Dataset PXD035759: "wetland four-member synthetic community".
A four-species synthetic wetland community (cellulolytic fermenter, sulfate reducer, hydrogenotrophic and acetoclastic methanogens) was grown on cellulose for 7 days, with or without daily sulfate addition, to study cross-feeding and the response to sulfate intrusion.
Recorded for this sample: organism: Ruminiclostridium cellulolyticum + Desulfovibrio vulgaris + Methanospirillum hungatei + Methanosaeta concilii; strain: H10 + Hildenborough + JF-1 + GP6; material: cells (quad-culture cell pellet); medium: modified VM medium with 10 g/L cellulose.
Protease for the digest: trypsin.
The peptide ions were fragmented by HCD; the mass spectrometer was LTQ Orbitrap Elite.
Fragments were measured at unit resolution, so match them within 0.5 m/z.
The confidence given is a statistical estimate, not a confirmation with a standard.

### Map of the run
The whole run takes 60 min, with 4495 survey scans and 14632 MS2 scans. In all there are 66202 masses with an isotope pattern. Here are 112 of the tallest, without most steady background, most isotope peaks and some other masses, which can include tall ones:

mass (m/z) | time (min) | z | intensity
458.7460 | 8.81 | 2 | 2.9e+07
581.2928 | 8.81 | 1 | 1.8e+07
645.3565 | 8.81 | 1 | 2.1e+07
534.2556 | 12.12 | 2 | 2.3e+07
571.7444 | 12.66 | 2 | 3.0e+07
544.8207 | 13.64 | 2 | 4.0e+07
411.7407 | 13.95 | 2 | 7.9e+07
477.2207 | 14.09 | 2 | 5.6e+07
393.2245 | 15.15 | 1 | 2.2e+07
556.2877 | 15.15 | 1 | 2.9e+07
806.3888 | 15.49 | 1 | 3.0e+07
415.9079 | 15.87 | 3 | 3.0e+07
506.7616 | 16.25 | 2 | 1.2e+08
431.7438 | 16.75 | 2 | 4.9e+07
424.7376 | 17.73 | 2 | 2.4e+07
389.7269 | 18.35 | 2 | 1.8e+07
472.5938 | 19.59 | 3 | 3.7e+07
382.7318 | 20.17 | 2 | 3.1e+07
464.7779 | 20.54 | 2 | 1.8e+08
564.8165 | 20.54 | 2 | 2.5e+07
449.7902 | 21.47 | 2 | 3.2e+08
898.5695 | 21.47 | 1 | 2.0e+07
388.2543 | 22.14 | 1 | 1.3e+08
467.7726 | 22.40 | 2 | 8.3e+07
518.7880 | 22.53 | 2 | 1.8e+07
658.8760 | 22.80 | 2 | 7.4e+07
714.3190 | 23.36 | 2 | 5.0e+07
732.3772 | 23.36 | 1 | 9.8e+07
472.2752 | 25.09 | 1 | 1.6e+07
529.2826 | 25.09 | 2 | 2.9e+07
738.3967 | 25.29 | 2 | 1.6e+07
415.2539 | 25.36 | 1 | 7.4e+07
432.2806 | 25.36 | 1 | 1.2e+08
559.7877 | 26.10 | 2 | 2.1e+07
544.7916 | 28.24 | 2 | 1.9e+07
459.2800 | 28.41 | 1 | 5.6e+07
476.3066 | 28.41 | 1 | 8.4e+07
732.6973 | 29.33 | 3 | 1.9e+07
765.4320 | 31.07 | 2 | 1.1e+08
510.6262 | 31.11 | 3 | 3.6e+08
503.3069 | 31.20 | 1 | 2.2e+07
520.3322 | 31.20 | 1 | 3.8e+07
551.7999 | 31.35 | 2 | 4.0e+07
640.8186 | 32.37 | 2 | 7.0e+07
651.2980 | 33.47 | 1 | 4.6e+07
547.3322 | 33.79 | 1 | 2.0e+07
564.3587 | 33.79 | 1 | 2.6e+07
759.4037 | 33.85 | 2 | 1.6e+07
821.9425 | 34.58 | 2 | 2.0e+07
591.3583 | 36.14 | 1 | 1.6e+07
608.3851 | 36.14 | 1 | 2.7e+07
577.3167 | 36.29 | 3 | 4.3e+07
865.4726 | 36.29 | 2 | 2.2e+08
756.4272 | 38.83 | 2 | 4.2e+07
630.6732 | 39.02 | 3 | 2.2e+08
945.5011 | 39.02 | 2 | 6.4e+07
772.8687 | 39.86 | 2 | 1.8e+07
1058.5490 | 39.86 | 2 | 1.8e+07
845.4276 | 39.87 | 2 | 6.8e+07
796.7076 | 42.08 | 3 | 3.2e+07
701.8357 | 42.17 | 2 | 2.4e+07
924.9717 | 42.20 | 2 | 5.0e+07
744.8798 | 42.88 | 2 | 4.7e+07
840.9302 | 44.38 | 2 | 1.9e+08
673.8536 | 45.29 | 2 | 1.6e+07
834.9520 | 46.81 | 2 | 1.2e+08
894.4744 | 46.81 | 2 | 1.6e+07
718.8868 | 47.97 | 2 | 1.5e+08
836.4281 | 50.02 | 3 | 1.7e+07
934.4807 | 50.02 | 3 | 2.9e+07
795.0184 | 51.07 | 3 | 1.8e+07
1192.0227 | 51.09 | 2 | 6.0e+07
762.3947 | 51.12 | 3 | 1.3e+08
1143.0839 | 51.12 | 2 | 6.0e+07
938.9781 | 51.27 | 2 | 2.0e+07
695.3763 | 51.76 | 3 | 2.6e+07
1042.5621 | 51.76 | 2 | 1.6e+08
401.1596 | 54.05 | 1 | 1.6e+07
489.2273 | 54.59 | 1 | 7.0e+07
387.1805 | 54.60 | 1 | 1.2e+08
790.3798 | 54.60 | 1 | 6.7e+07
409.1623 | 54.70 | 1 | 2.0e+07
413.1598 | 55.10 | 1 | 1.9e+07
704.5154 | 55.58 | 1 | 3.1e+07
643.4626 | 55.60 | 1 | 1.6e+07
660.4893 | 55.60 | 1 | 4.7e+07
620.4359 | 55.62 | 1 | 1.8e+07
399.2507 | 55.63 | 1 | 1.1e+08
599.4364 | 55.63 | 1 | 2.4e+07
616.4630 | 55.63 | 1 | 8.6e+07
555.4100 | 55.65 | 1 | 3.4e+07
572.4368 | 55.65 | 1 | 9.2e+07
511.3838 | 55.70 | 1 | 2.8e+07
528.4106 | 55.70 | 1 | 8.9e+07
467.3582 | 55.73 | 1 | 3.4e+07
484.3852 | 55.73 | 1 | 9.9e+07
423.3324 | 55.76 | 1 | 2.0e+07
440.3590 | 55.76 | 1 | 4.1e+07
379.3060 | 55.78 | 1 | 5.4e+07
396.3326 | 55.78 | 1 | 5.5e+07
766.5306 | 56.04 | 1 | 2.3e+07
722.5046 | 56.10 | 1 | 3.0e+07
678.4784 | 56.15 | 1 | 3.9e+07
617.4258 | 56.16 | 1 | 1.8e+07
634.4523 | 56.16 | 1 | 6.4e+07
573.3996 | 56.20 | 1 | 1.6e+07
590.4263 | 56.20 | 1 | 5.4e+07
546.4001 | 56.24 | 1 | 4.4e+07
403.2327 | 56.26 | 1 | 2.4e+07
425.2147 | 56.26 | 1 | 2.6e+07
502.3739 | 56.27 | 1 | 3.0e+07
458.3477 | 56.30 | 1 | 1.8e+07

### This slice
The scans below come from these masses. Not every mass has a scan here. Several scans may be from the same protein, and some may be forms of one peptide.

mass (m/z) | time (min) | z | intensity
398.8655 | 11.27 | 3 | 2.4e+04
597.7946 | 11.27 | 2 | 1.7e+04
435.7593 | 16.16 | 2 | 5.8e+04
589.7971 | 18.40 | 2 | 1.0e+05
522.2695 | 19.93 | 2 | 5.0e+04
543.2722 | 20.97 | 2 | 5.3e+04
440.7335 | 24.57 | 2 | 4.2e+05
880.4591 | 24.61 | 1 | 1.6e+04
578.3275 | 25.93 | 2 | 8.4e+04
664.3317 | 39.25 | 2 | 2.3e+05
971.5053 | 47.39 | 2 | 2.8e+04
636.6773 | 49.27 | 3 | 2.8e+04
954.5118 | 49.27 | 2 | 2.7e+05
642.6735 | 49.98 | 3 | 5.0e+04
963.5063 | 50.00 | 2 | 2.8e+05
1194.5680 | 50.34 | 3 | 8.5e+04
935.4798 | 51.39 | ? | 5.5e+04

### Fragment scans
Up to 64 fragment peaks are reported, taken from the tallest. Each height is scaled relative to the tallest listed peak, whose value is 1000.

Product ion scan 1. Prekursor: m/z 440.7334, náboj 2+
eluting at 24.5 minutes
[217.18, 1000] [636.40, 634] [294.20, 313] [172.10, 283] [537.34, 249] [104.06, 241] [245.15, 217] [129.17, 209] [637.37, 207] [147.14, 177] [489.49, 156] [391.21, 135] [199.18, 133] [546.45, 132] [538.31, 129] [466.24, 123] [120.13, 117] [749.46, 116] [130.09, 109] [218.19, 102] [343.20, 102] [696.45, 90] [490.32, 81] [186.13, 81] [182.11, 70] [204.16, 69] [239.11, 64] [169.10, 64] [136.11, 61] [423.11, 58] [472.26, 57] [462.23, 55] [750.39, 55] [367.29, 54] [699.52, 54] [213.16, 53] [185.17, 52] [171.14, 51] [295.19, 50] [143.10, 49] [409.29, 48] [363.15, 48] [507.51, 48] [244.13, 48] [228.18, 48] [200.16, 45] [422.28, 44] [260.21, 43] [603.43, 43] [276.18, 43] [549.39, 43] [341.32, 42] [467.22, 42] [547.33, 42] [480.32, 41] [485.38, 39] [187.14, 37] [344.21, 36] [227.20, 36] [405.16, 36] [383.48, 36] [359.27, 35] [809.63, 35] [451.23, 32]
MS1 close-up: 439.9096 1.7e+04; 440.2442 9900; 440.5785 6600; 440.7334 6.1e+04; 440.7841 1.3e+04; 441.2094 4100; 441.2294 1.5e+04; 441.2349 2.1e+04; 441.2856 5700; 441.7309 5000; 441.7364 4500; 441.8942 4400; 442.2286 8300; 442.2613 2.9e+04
Matched peaks: 147.14 [y1 +K], 294.20 [y2 +F], 409.29 [y3 +D], 466.24 [y4 +G], 537.34 [y5 +A], 636.40 [y6 +V], 749.46 [y7 +I], 245.15 [b2 +MI], 472.26 [b5 +VAG], 129.17 [y1-H2O], 276.18 [y2-H2O], 391.21 [y3-H2O], 227.20 [b2-H2O], 217.18 [a2], 120.13 [imm F], 467.22 [y4 iso1], 637.37 [y6 iso1], 750.39 [y7 iso1]
Top hit: MIVAGDFK (secure)

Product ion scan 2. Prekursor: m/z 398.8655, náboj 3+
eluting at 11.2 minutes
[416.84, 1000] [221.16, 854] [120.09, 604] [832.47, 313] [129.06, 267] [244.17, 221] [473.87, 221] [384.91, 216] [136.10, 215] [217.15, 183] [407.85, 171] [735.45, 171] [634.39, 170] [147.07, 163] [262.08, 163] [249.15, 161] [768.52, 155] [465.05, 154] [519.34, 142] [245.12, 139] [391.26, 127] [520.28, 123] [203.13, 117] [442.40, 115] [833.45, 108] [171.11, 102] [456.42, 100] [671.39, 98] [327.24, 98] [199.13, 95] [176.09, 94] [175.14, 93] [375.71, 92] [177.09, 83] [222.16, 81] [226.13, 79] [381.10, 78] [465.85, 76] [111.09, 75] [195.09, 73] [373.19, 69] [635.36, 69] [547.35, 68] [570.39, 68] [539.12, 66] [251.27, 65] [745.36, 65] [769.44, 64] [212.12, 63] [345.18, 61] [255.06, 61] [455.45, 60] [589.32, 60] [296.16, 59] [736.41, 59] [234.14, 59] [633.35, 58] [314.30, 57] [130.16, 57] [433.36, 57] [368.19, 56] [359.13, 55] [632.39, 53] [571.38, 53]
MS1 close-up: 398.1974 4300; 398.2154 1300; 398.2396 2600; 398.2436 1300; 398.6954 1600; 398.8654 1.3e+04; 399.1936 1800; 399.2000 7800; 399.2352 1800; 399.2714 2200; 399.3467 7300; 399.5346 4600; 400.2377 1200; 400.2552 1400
Matched peaks: 147.07 [y1 +K], 244.17 [y2 +P], 391.26 [y3 +M[+15.9949]], 519.34 [y4 +K], 634.39 [y5 +D], 735.45 [y6 +T], 368.19 [y6^2+], 832.47 [y7 +P], 416.84 [y7^2+], 473.87 [y8^2+ +N], 547.35 [y9^2+ +F], 249.15 [b2 +TF], 373.19 [y3-H2O], 407.85 [y7-H2O^2+], 345.18 [b3-H2O], 221.16 [a2], 120.09 [imm F], 635.36 [y5 iso1], 736.41 [y6 iso1], 833.45 [y7 iso1]
Top hit: TFNPTDKM[+15.9949]PK (secure)

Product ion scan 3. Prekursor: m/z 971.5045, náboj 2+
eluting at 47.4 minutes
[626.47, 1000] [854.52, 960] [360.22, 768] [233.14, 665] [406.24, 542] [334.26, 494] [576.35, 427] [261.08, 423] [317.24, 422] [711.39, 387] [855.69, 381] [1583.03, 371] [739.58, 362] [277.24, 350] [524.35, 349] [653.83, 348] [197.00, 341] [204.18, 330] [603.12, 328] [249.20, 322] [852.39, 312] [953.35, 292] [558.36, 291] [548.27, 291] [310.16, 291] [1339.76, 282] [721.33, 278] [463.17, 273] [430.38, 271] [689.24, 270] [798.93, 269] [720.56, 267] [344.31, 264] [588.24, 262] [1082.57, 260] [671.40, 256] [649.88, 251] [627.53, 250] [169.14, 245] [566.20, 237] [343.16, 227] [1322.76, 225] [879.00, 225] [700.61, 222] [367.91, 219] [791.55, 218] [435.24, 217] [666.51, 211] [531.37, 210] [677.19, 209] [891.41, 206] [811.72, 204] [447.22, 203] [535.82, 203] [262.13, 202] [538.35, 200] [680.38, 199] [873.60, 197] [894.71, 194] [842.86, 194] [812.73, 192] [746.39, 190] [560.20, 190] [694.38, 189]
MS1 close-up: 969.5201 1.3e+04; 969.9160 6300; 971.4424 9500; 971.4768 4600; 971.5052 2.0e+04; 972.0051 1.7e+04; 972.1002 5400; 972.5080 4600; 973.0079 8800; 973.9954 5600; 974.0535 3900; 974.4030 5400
Matched peaks: 204.18 [y2 +GK], 317.24 [y3 +I], 430.38 [y4 +I], 626.47 [y6 +PV], 854.52 [y8 +PM], 1082.57 [y10 +ID], 1339.76 [y12 +QE], 1583.03 [y14 +NE], 261.08 [b2 +M[+15.9949]I], 360.22 [b3 +V], 1322.76 [y12-NH3], 343.16 [b3-NH3], 233.14 [a2], 627.53 [y6 iso1], 855.69 [y8 iso1]
Top hit: M[+15.9949]IVNEQEIDPMPVIIGK (secure)

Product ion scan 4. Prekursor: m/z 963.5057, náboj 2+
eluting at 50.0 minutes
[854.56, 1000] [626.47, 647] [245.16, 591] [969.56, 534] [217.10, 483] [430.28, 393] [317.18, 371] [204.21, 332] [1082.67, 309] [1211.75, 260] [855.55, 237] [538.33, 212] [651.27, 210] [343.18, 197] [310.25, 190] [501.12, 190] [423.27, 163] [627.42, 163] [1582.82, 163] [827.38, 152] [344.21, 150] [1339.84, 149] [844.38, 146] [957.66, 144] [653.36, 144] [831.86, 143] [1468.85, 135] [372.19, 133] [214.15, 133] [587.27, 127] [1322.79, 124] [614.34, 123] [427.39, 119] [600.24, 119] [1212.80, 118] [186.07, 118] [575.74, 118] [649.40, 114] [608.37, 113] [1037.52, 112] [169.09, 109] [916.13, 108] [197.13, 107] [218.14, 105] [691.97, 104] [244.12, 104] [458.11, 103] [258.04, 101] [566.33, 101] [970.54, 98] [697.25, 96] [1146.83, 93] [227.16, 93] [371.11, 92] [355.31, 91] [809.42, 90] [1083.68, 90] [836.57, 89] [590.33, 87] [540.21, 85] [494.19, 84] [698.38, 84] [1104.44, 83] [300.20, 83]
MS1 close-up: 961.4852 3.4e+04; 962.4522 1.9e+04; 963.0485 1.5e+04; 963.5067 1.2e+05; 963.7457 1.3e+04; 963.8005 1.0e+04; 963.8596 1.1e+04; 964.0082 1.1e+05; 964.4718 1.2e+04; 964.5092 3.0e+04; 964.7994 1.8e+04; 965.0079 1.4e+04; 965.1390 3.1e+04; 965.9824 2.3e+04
Relative to scan 3, this peptide measures about 16.00 Da lighter. Recurring here: that scan's y2, y3, y4, y6, y8, y10, y12 and y14. Shifted by that mass: that scan's b2 to 245.16, b3 to 344.21.
Matched peaks: 204.21 [y2 +GK], 317.18 [y3 +I], 430.28 [y4 +I], 626.47 [y6 +PV], 854.56 [y8 +PM], 969.56 [y9 +D], 1082.67 [y10 +I], 1211.75 [y11 +E], 1339.84 [y12 +Q], 1468.85 [y13 +E], 1582.82 [y14 +N], 245.16 [b2 +MI], 344.21 [b3 +V], 587.27 [b5 +NE], 844.38 [b7 +QE], 186.07 [y2-H2O], 300.20 [y3-NH3], 608.37 [y6-H2O], 836.57 [y8-H2O], 227.16 [b2-H2O], 827.38 [b7-NH3], 217.10 [a2], 627.42 [y6 iso1], 855.55 [y8 iso1], 970.54 [y9 iso1], 1083.68 [y10 iso1], 1212.80 [y11 iso1]
Top hit: MIVNEQEIDPMPVIIGK (secure)

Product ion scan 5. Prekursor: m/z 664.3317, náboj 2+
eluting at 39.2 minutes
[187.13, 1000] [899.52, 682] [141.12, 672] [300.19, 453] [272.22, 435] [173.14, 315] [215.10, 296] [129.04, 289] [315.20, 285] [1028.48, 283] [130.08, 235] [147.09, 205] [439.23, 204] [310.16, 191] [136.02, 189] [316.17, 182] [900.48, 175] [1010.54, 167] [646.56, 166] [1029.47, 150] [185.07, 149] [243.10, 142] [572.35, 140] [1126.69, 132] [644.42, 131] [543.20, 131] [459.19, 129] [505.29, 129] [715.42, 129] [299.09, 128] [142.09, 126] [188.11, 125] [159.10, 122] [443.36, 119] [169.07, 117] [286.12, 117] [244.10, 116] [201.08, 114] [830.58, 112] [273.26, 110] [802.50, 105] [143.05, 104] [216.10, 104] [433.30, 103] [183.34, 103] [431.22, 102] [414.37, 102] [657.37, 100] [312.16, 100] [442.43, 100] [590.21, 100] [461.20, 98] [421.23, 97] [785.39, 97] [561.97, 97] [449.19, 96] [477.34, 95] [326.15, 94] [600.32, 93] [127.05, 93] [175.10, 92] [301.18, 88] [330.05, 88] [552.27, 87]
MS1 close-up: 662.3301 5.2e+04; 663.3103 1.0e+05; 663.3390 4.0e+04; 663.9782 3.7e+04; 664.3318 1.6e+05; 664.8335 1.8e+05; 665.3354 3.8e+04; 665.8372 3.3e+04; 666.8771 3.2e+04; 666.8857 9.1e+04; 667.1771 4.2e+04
Matched peaks: 147.09 [y1 +K], 310.16 [y2 +Y], 439.23 [y3 +E], 552.27 [y4 +I], 715.42 [y5 +Y], 802.50 [y6 +S], 899.52 [y7 +P], 1028.48 [y8 +E], 300.19 [b2 +IW], 129.04 [y1-H2O], 421.23 [y3-H2O], 785.39 [y6-NH3], 272.22 [a2], 136.02 [imm Y], 159.10 [imm W], 900.48 [y7 iso1], 1029.47 [y8 iso1]
Top hit: IWEPSYIEYK (secure)

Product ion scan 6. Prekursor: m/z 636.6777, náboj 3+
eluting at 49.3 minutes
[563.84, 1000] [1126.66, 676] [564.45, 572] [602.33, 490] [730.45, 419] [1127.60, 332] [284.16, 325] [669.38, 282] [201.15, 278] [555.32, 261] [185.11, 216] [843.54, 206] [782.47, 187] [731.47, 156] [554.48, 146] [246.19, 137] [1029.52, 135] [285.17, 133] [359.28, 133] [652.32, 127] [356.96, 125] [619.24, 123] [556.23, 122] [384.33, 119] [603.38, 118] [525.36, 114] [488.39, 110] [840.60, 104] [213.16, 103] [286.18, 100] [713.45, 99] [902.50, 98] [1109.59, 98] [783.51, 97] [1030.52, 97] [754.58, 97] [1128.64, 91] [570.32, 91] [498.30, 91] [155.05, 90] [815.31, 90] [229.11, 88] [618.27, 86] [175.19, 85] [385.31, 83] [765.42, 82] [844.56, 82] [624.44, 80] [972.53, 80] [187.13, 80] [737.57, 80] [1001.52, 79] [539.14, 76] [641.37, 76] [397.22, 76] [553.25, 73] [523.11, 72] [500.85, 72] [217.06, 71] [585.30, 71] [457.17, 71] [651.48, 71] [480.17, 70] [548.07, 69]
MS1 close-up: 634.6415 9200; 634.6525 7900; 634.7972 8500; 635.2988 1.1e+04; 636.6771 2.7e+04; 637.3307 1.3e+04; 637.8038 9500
Matched peaks: 175.19 [y1 +R], 246.19 [y2 +A], 359.28 [y3 +I], 488.39 [y4 +E], 602.33 [y5 +N], 730.45 [y6 +Q], 843.54 [y7 +L], 972.53 [y8 +E], 1029.52 [y9 +G], 1126.66 [y10 +P], 563.84 [y10^2+], 213.16 [b2 +VI], 498.30 [b5 +GDI], 669.38 [b7 +NG], 782.47 [b8 +L], 585.30 [y5-NH3], 1109.59 [y10-NH3], 651.48 [b7-H2O], 652.32 [b7-NH3], 765.42 [b8-NH3], 185.11 [a2], 641.37 [a7], 603.38 [y5 iso1], 731.47 [y6 iso1], 783.51 [b8 iso1], 844.56 [y7 iso1], 1030.52 [y9 iso1], 1127.60 [y10 iso1]
Top hit: VIGDINGLPGELQNEIAR (secure)

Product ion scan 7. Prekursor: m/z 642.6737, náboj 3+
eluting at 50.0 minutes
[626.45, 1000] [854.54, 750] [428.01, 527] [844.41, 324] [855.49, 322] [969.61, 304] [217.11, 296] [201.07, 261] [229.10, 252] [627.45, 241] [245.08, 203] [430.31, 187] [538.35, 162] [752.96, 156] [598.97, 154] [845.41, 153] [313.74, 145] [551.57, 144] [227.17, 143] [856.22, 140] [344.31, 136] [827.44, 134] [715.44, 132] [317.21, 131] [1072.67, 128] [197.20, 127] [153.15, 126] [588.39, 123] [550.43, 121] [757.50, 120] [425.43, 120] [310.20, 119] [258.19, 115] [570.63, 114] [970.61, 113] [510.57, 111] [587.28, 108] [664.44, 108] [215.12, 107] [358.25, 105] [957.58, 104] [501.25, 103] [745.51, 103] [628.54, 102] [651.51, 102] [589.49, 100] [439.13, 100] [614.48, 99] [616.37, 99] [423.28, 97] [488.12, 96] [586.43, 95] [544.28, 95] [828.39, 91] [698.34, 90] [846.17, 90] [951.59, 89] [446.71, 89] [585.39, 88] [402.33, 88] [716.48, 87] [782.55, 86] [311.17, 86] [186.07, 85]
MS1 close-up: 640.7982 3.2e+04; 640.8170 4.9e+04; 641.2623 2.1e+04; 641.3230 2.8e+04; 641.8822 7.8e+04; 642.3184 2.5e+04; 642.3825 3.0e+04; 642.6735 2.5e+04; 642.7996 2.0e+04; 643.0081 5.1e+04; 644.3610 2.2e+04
Same neutral mass as scan 4, at another charge and at about the same time. Recurring here: scan 4's b3, b5, b7, y3, y4, y6, y8 and y9.
Matched peaks: 317.21 [y3 +IGK], 430.31 [y4 +I], 626.45 [y6 +PV], 313.74 [y6^2+], 757.50 [y7 +M], 854.54 [y8 +P], 428.01 [y8^2+], 969.61 [y9 +D], 245.08 [b2 +MI], 344.31 [b3 +V], 587.28 [b5 +NE], 715.44 [b6 +Q], 844.41 [b7 +E], 957.58 [b8 +I], 585.39 [b10^2+ +DP], 227.17 [b2-H2O], 698.34 [b6-NH3], 217.11 [a2], 627.45 [y6 iso1], 845.41 [b7 iso1], 855.49 [y8 iso1], 970.61 [y9 iso1]
Top hit: MIVNEQEIDPMPVIIGK (secure)

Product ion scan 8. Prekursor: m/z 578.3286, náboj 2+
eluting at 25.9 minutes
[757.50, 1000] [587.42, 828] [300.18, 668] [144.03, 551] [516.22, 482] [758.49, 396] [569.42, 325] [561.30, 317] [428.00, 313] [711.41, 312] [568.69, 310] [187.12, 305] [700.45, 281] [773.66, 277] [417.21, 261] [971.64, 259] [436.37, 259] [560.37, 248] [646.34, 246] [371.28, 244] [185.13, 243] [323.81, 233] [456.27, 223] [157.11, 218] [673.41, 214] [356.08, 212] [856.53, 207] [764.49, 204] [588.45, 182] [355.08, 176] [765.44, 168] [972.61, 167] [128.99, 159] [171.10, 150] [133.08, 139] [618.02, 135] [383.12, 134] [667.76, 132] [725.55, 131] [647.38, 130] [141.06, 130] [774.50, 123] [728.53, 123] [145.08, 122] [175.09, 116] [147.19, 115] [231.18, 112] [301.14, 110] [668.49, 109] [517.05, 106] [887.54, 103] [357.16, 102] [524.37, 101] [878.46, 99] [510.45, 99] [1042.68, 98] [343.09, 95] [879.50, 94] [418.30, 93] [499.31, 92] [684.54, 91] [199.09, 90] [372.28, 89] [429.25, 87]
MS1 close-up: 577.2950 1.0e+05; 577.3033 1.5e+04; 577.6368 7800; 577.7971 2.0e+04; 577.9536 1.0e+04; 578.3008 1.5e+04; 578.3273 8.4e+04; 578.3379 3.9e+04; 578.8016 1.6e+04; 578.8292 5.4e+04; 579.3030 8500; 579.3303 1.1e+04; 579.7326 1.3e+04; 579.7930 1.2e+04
Matched peaks: 175.09 [y1 +R], 417.21 [y4 +GNA], 516.22 [y5 +V], 587.42 [y6 +A], 700.45 [y7 +I], 757.50 [y8 +G], 856.53 [y9 +V], 971.64 [y10 +D], 1042.68 [y11 +A], 185.13 [b2 +LA], 300.18 [b3 +D], 456.27 [b5 +VG], 499.31 [y5-NH3], 371.28 [a4], 157.11 [y1-H2O or a2], 418.30 [y4 iso1], 517.05 [y5 iso1], 588.45 [y6 iso1], 758.49 [y8 iso1], 972.61 [y10 iso1]
Top hit: LADVGIAVGNAR (secure)

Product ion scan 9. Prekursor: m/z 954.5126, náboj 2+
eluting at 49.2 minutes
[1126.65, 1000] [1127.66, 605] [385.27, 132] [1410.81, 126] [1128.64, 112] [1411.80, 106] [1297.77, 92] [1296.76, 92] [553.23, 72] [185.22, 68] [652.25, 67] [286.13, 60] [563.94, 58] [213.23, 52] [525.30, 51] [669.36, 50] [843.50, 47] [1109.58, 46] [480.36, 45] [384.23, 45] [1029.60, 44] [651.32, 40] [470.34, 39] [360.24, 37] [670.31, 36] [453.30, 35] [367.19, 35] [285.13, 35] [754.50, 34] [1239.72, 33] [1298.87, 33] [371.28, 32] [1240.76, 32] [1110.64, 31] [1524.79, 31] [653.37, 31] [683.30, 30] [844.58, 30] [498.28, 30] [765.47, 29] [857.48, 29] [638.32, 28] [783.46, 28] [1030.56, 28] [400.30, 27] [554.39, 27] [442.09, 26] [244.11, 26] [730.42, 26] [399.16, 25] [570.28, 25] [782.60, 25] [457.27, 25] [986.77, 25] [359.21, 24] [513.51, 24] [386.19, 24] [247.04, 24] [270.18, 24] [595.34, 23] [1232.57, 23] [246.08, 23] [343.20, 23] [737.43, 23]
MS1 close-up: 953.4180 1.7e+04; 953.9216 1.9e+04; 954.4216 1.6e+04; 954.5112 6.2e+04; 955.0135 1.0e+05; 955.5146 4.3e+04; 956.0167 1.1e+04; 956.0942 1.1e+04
Same neutral mass as scan 6, at another charge and at about the same time. Shared peaks include that scan's b8, y2, y3, y6, y7, y9, y10 and y10^2+.
Matched peaks: 246.08 [y2 +AR], 359.21 [y3 +I], 730.42 [y6 +QNE], 843.50 [y7 +L], 1029.60 [y9 +GE], 1126.65 [y10 +P], 563.94 [y10^2+], 1239.72 [y11 +L], 1296.76 [y12 +G], 1410.81 [y13 +N], 213.23 [b2 +VI], 270.18 [b3 +G], 385.27 [b4 +D], 498.28 [b5 +I], 669.36 [b7 +NG], 782.60 [b8 +L], 1109.58 [y10-NH3], 367.19 [b4-H2O], 480.36 [b5-H2O], 595.34 [b6-NH3], 651.32 [b7-H2O], 765.47 [b8-NH3], 185.22 [a2], 754.50 [a8], 386.19 [b4 iso1], 844.58 [y7 iso1], 1030.56 [y9 iso1], 1110.64 [y10-NH3 iso1], 1127.66 [y10 iso1], 1240.76 [y11 iso1], 1297.77 [y12 iso1], 1411.80 [y13 iso1]
Top hit: VIGDINGLPGELQNEIAR (secure)

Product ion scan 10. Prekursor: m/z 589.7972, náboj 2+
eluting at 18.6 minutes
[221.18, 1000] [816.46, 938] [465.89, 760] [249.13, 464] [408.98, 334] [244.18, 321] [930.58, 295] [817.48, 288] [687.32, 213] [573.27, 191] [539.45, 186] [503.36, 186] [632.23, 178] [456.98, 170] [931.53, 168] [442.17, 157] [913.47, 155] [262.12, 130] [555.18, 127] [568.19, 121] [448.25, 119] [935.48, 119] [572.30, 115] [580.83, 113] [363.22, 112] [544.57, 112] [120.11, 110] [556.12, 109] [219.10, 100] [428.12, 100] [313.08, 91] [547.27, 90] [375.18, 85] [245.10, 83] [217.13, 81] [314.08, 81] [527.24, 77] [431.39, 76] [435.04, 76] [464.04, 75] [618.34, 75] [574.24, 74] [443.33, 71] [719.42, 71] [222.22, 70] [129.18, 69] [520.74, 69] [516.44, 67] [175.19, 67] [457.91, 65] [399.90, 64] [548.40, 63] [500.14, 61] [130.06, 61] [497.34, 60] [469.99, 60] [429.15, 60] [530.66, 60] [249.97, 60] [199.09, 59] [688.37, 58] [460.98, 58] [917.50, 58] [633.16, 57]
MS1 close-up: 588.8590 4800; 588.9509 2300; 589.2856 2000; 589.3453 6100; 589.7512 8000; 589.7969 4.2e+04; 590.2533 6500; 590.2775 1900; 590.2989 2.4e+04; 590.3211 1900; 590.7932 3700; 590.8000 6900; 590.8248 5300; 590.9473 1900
Compared with scan 2, this peptide measures about 15.99 Da lighter. Recurring here: that scan's b2 and y2. Shifted by that mass: scan 2's y3 to 375.18, y4 to 503.36, y5 to 618.34, y6 to 719.42, y7 to 816.46.
Matched peaks: 244.18 [y2 +PK], 375.18 [y3 +M], 503.36 [y4 +K], 618.34 [y5 +D], 719.42 [y6 +T], 816.46 [y7 +P], 408.98 [y7^2+], 930.58 [y8 +N], 465.89 [y8^2+], 539.45 [y9^2+ +F], 249.13 [b2 +TF], 363.22 [b3 +N], 935.48 [b8], 129.18 [y1-H2O], 913.47 [y8-NH3], 442.17 [b4-H2O], 917.50 [b8-H2O], 221.18 [a2], 580.83 [precursor-H2O^2+], 120.11 [imm F], 817.48 [y7 iso1], 931.53 [y8 iso1]
Top hit: TFNPTDKMPK (secure)

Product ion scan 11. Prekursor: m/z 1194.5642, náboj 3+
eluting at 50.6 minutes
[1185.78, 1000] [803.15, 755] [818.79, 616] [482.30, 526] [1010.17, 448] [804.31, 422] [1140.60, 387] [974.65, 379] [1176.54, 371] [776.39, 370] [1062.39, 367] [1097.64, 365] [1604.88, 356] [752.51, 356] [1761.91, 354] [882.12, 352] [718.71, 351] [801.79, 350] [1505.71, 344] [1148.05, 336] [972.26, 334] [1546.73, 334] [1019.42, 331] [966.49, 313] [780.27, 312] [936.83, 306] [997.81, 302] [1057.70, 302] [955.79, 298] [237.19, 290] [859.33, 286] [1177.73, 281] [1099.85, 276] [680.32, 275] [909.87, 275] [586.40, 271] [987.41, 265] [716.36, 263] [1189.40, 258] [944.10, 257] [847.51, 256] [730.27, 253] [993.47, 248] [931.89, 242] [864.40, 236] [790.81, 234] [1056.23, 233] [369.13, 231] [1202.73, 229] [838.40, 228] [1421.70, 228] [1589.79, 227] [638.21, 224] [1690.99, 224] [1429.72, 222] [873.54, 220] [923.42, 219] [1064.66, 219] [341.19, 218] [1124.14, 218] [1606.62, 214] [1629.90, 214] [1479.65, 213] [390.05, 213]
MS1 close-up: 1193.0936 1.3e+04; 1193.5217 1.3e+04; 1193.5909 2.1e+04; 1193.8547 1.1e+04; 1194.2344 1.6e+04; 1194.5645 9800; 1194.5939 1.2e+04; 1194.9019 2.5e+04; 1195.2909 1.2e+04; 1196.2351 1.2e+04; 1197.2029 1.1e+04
Matched peaks: -
Top hit: no peptide assigned

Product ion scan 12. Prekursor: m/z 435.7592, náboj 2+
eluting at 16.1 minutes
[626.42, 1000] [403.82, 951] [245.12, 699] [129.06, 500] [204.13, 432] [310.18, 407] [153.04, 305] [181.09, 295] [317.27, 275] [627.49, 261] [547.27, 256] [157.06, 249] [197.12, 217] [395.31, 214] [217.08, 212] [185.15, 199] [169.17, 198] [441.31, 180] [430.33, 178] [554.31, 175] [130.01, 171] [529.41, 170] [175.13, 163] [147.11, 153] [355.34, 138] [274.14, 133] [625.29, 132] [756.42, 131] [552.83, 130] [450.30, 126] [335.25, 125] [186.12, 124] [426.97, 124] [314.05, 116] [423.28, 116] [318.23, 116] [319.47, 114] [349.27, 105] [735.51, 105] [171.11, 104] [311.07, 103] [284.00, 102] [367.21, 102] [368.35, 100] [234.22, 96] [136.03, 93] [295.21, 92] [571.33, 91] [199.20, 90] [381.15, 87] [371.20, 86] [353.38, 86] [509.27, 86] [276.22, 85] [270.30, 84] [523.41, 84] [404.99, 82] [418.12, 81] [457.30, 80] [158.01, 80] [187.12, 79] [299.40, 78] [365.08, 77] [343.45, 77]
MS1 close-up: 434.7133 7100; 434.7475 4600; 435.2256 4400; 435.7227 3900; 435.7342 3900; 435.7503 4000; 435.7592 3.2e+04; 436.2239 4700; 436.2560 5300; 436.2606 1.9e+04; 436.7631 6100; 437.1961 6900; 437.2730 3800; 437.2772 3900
Against scan 3, the neutral mass is about 1071.49 Da lighter. The peaks in common include scan 3's y2, y3, y4 and y6.
Matched peaks: 147.11 [y1 +K], 204.13 [y2 +G], 317.27 [y3 +I], 430.33 [y4 +I], 529.41 [y5 +V], 626.42 [y6 +P], 245.12 [b2 +PM[+15.9949]], 441.31 [b4 +PV], 554.31 [b5 +I], 129.06 [y1-H2O], 756.42 [y7-NH3], 217.08 [a2], 426.97 [precursor-H2O^2+], 627.49 [y6 iso1]
Top hit: PM[+15.9949]PVIIGK (secure)

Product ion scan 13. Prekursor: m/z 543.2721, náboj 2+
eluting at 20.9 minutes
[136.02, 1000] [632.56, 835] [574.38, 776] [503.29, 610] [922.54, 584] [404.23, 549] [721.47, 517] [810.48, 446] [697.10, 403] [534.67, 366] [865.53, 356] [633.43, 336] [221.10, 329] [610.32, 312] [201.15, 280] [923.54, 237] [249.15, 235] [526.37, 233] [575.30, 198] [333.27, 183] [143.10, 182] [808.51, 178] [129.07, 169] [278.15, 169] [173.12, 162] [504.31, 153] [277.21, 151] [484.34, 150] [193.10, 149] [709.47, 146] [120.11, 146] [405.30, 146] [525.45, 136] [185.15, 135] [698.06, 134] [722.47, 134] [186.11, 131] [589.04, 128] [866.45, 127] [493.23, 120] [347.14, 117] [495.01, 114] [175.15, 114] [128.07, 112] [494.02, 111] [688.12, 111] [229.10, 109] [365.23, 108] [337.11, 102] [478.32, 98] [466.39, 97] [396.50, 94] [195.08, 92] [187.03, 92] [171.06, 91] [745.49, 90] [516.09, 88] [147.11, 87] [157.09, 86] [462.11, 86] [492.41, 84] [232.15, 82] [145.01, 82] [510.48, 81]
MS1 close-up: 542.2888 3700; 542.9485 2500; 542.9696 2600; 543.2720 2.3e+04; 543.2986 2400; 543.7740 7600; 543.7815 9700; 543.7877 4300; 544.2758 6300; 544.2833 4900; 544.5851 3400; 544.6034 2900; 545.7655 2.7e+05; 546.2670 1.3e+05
Matched peaks: 175.15 [y1 +R], 232.15 [y2 +G], 333.27 [y3 +T], 404.23 [y4 +A], 503.29 [y5 +V], 574.38 [y6 +A], 721.47 [y7 +F], 808.51 [y8 +S], 865.53 [y9 +G], 922.54 [y10 +G], 221.10 [b2 +YG], 278.15 [b3 +G], 365.23 [b4 +S], 347.14 [b4-H2O], 193.10 [a2], 337.11 [a4], 534.67 [precursor-H2O^2+], 120.11 [imm F], 405.30 [y4 iso1], 504.31 [y5 iso1], 575.30 [y6 iso1], 722.47 [y7 iso1], 866.45 [y9 iso1], 923.54 [y10 iso1]
Top hit: YGGSFAVATGR (secure)

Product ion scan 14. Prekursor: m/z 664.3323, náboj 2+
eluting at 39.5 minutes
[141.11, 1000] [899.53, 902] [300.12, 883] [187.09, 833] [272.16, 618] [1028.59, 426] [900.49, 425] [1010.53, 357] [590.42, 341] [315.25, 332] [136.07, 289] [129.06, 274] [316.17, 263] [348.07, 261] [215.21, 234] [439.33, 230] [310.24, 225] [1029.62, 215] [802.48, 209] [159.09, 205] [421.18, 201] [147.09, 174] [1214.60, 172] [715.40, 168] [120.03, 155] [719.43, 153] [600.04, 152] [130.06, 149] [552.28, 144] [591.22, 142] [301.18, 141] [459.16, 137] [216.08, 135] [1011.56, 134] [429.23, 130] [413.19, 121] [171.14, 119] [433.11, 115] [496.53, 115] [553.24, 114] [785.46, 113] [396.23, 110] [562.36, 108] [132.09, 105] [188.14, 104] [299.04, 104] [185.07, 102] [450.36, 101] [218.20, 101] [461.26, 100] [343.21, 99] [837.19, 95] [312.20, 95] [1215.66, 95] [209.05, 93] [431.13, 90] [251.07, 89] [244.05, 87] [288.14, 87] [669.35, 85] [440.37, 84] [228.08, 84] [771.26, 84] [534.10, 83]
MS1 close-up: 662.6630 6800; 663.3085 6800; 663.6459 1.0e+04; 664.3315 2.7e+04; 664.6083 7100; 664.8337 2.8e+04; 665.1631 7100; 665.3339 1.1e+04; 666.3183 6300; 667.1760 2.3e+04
The same precursor as scan 5 and at about the same time. Recurring here: scan 5's y1, y2, y3, y4, y5, y6, y7 and y8.
Matched peaks: 147.09 [y1 +K], 310.24 [y2 +Y], 439.33 [y3 +E], 552.28 [y4 +I], 715.40 [y5 +Y], 802.48 [y6 +S], 899.53 [y7 +P], 450.36 [y7^2+], 1028.59 [y8 +E], 1214.60 [y9 +W], 300.12 [b2 +IW], 429.23 [b3 +E], 129.06 [y1-H2O], 785.46 [y6-NH3], 272.16 [a2], 136.07 [imm Y], 159.09 [imm W], 440.37 [y3 iso1], 900.49 [y7 iso1], 1029.62 [y8 iso1], 1215.66 [y9 iso1]
Top hit: IWEPSYIEYK (secure)

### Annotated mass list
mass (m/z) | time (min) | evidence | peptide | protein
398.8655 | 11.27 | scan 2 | TFNPTDKM[+15.9949]PK | efp
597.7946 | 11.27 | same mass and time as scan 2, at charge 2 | TFNPTDKM[+15.9949]PK | efp
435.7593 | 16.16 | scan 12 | PM[+15.9949]PVIIGK | Pyruvate ferredoxin/flavodoxin oxidoreductase (B8I7C4)
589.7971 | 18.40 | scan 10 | TFNPTDKMPK | efp
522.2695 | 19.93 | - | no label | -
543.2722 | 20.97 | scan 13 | YGGSFAVATGR | Cof-like hydrolase (B8I356)
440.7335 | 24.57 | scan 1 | MIVAGDFK | efp
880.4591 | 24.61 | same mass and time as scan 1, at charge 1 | MIVAGDFK | efp
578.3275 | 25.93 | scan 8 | LADVGIAVGNAR | Cof-like hydrolase (B8I356)
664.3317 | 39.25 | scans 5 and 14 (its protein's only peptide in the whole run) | IWEPSYIEYK | Radical SAM domain protein (B8I963) (rests on one peptide)
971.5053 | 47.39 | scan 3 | M[+15.9949]IVNEQEIDPMPVIIGK | Pyruvate ferredoxin/flavodoxin oxidoreductase (B8I7C4)
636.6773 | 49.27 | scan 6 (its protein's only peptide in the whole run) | VIGDINGLPGELQNEIAR | Isoprenyl transferase (B8I6D7) (rests on one peptide)
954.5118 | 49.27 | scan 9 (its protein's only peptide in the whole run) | VIGDINGLPGELQNEIAR | Isoprenyl transferase (B8I6D7) (rests on one peptide)
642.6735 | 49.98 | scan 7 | MIVNEQEIDPMPVIIGK | Pyruvate ferredoxin/flavodoxin oxidoreductase (B8I7C4)
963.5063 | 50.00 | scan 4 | MIVNEQEIDPMPVIIGK | Pyruvate ferredoxin/flavodoxin oxidoreductase (B8I7C4)
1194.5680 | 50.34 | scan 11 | no label | -
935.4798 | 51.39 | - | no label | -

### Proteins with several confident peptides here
- Scans 1, 2 and 10: 2 peptides of Elongation factor P (efp, B8I3C7). These scans cover residues 1-8 and 53-62 of its 186 residues.
- Scans 3, 4, 7 and 12: 2 peptides of Pyruvate ferredoxin/flavodoxin oxidoreductase (Ccel_0668, B8I7C4). These scans cover residues 102-118 of its 200 residues.
- Scans 8 and 13: 2 peptides of Cof-like hydrolase (Ccel_1851, B8I356). These scans cover residues 38-48 and 230-241 of its 274 residues.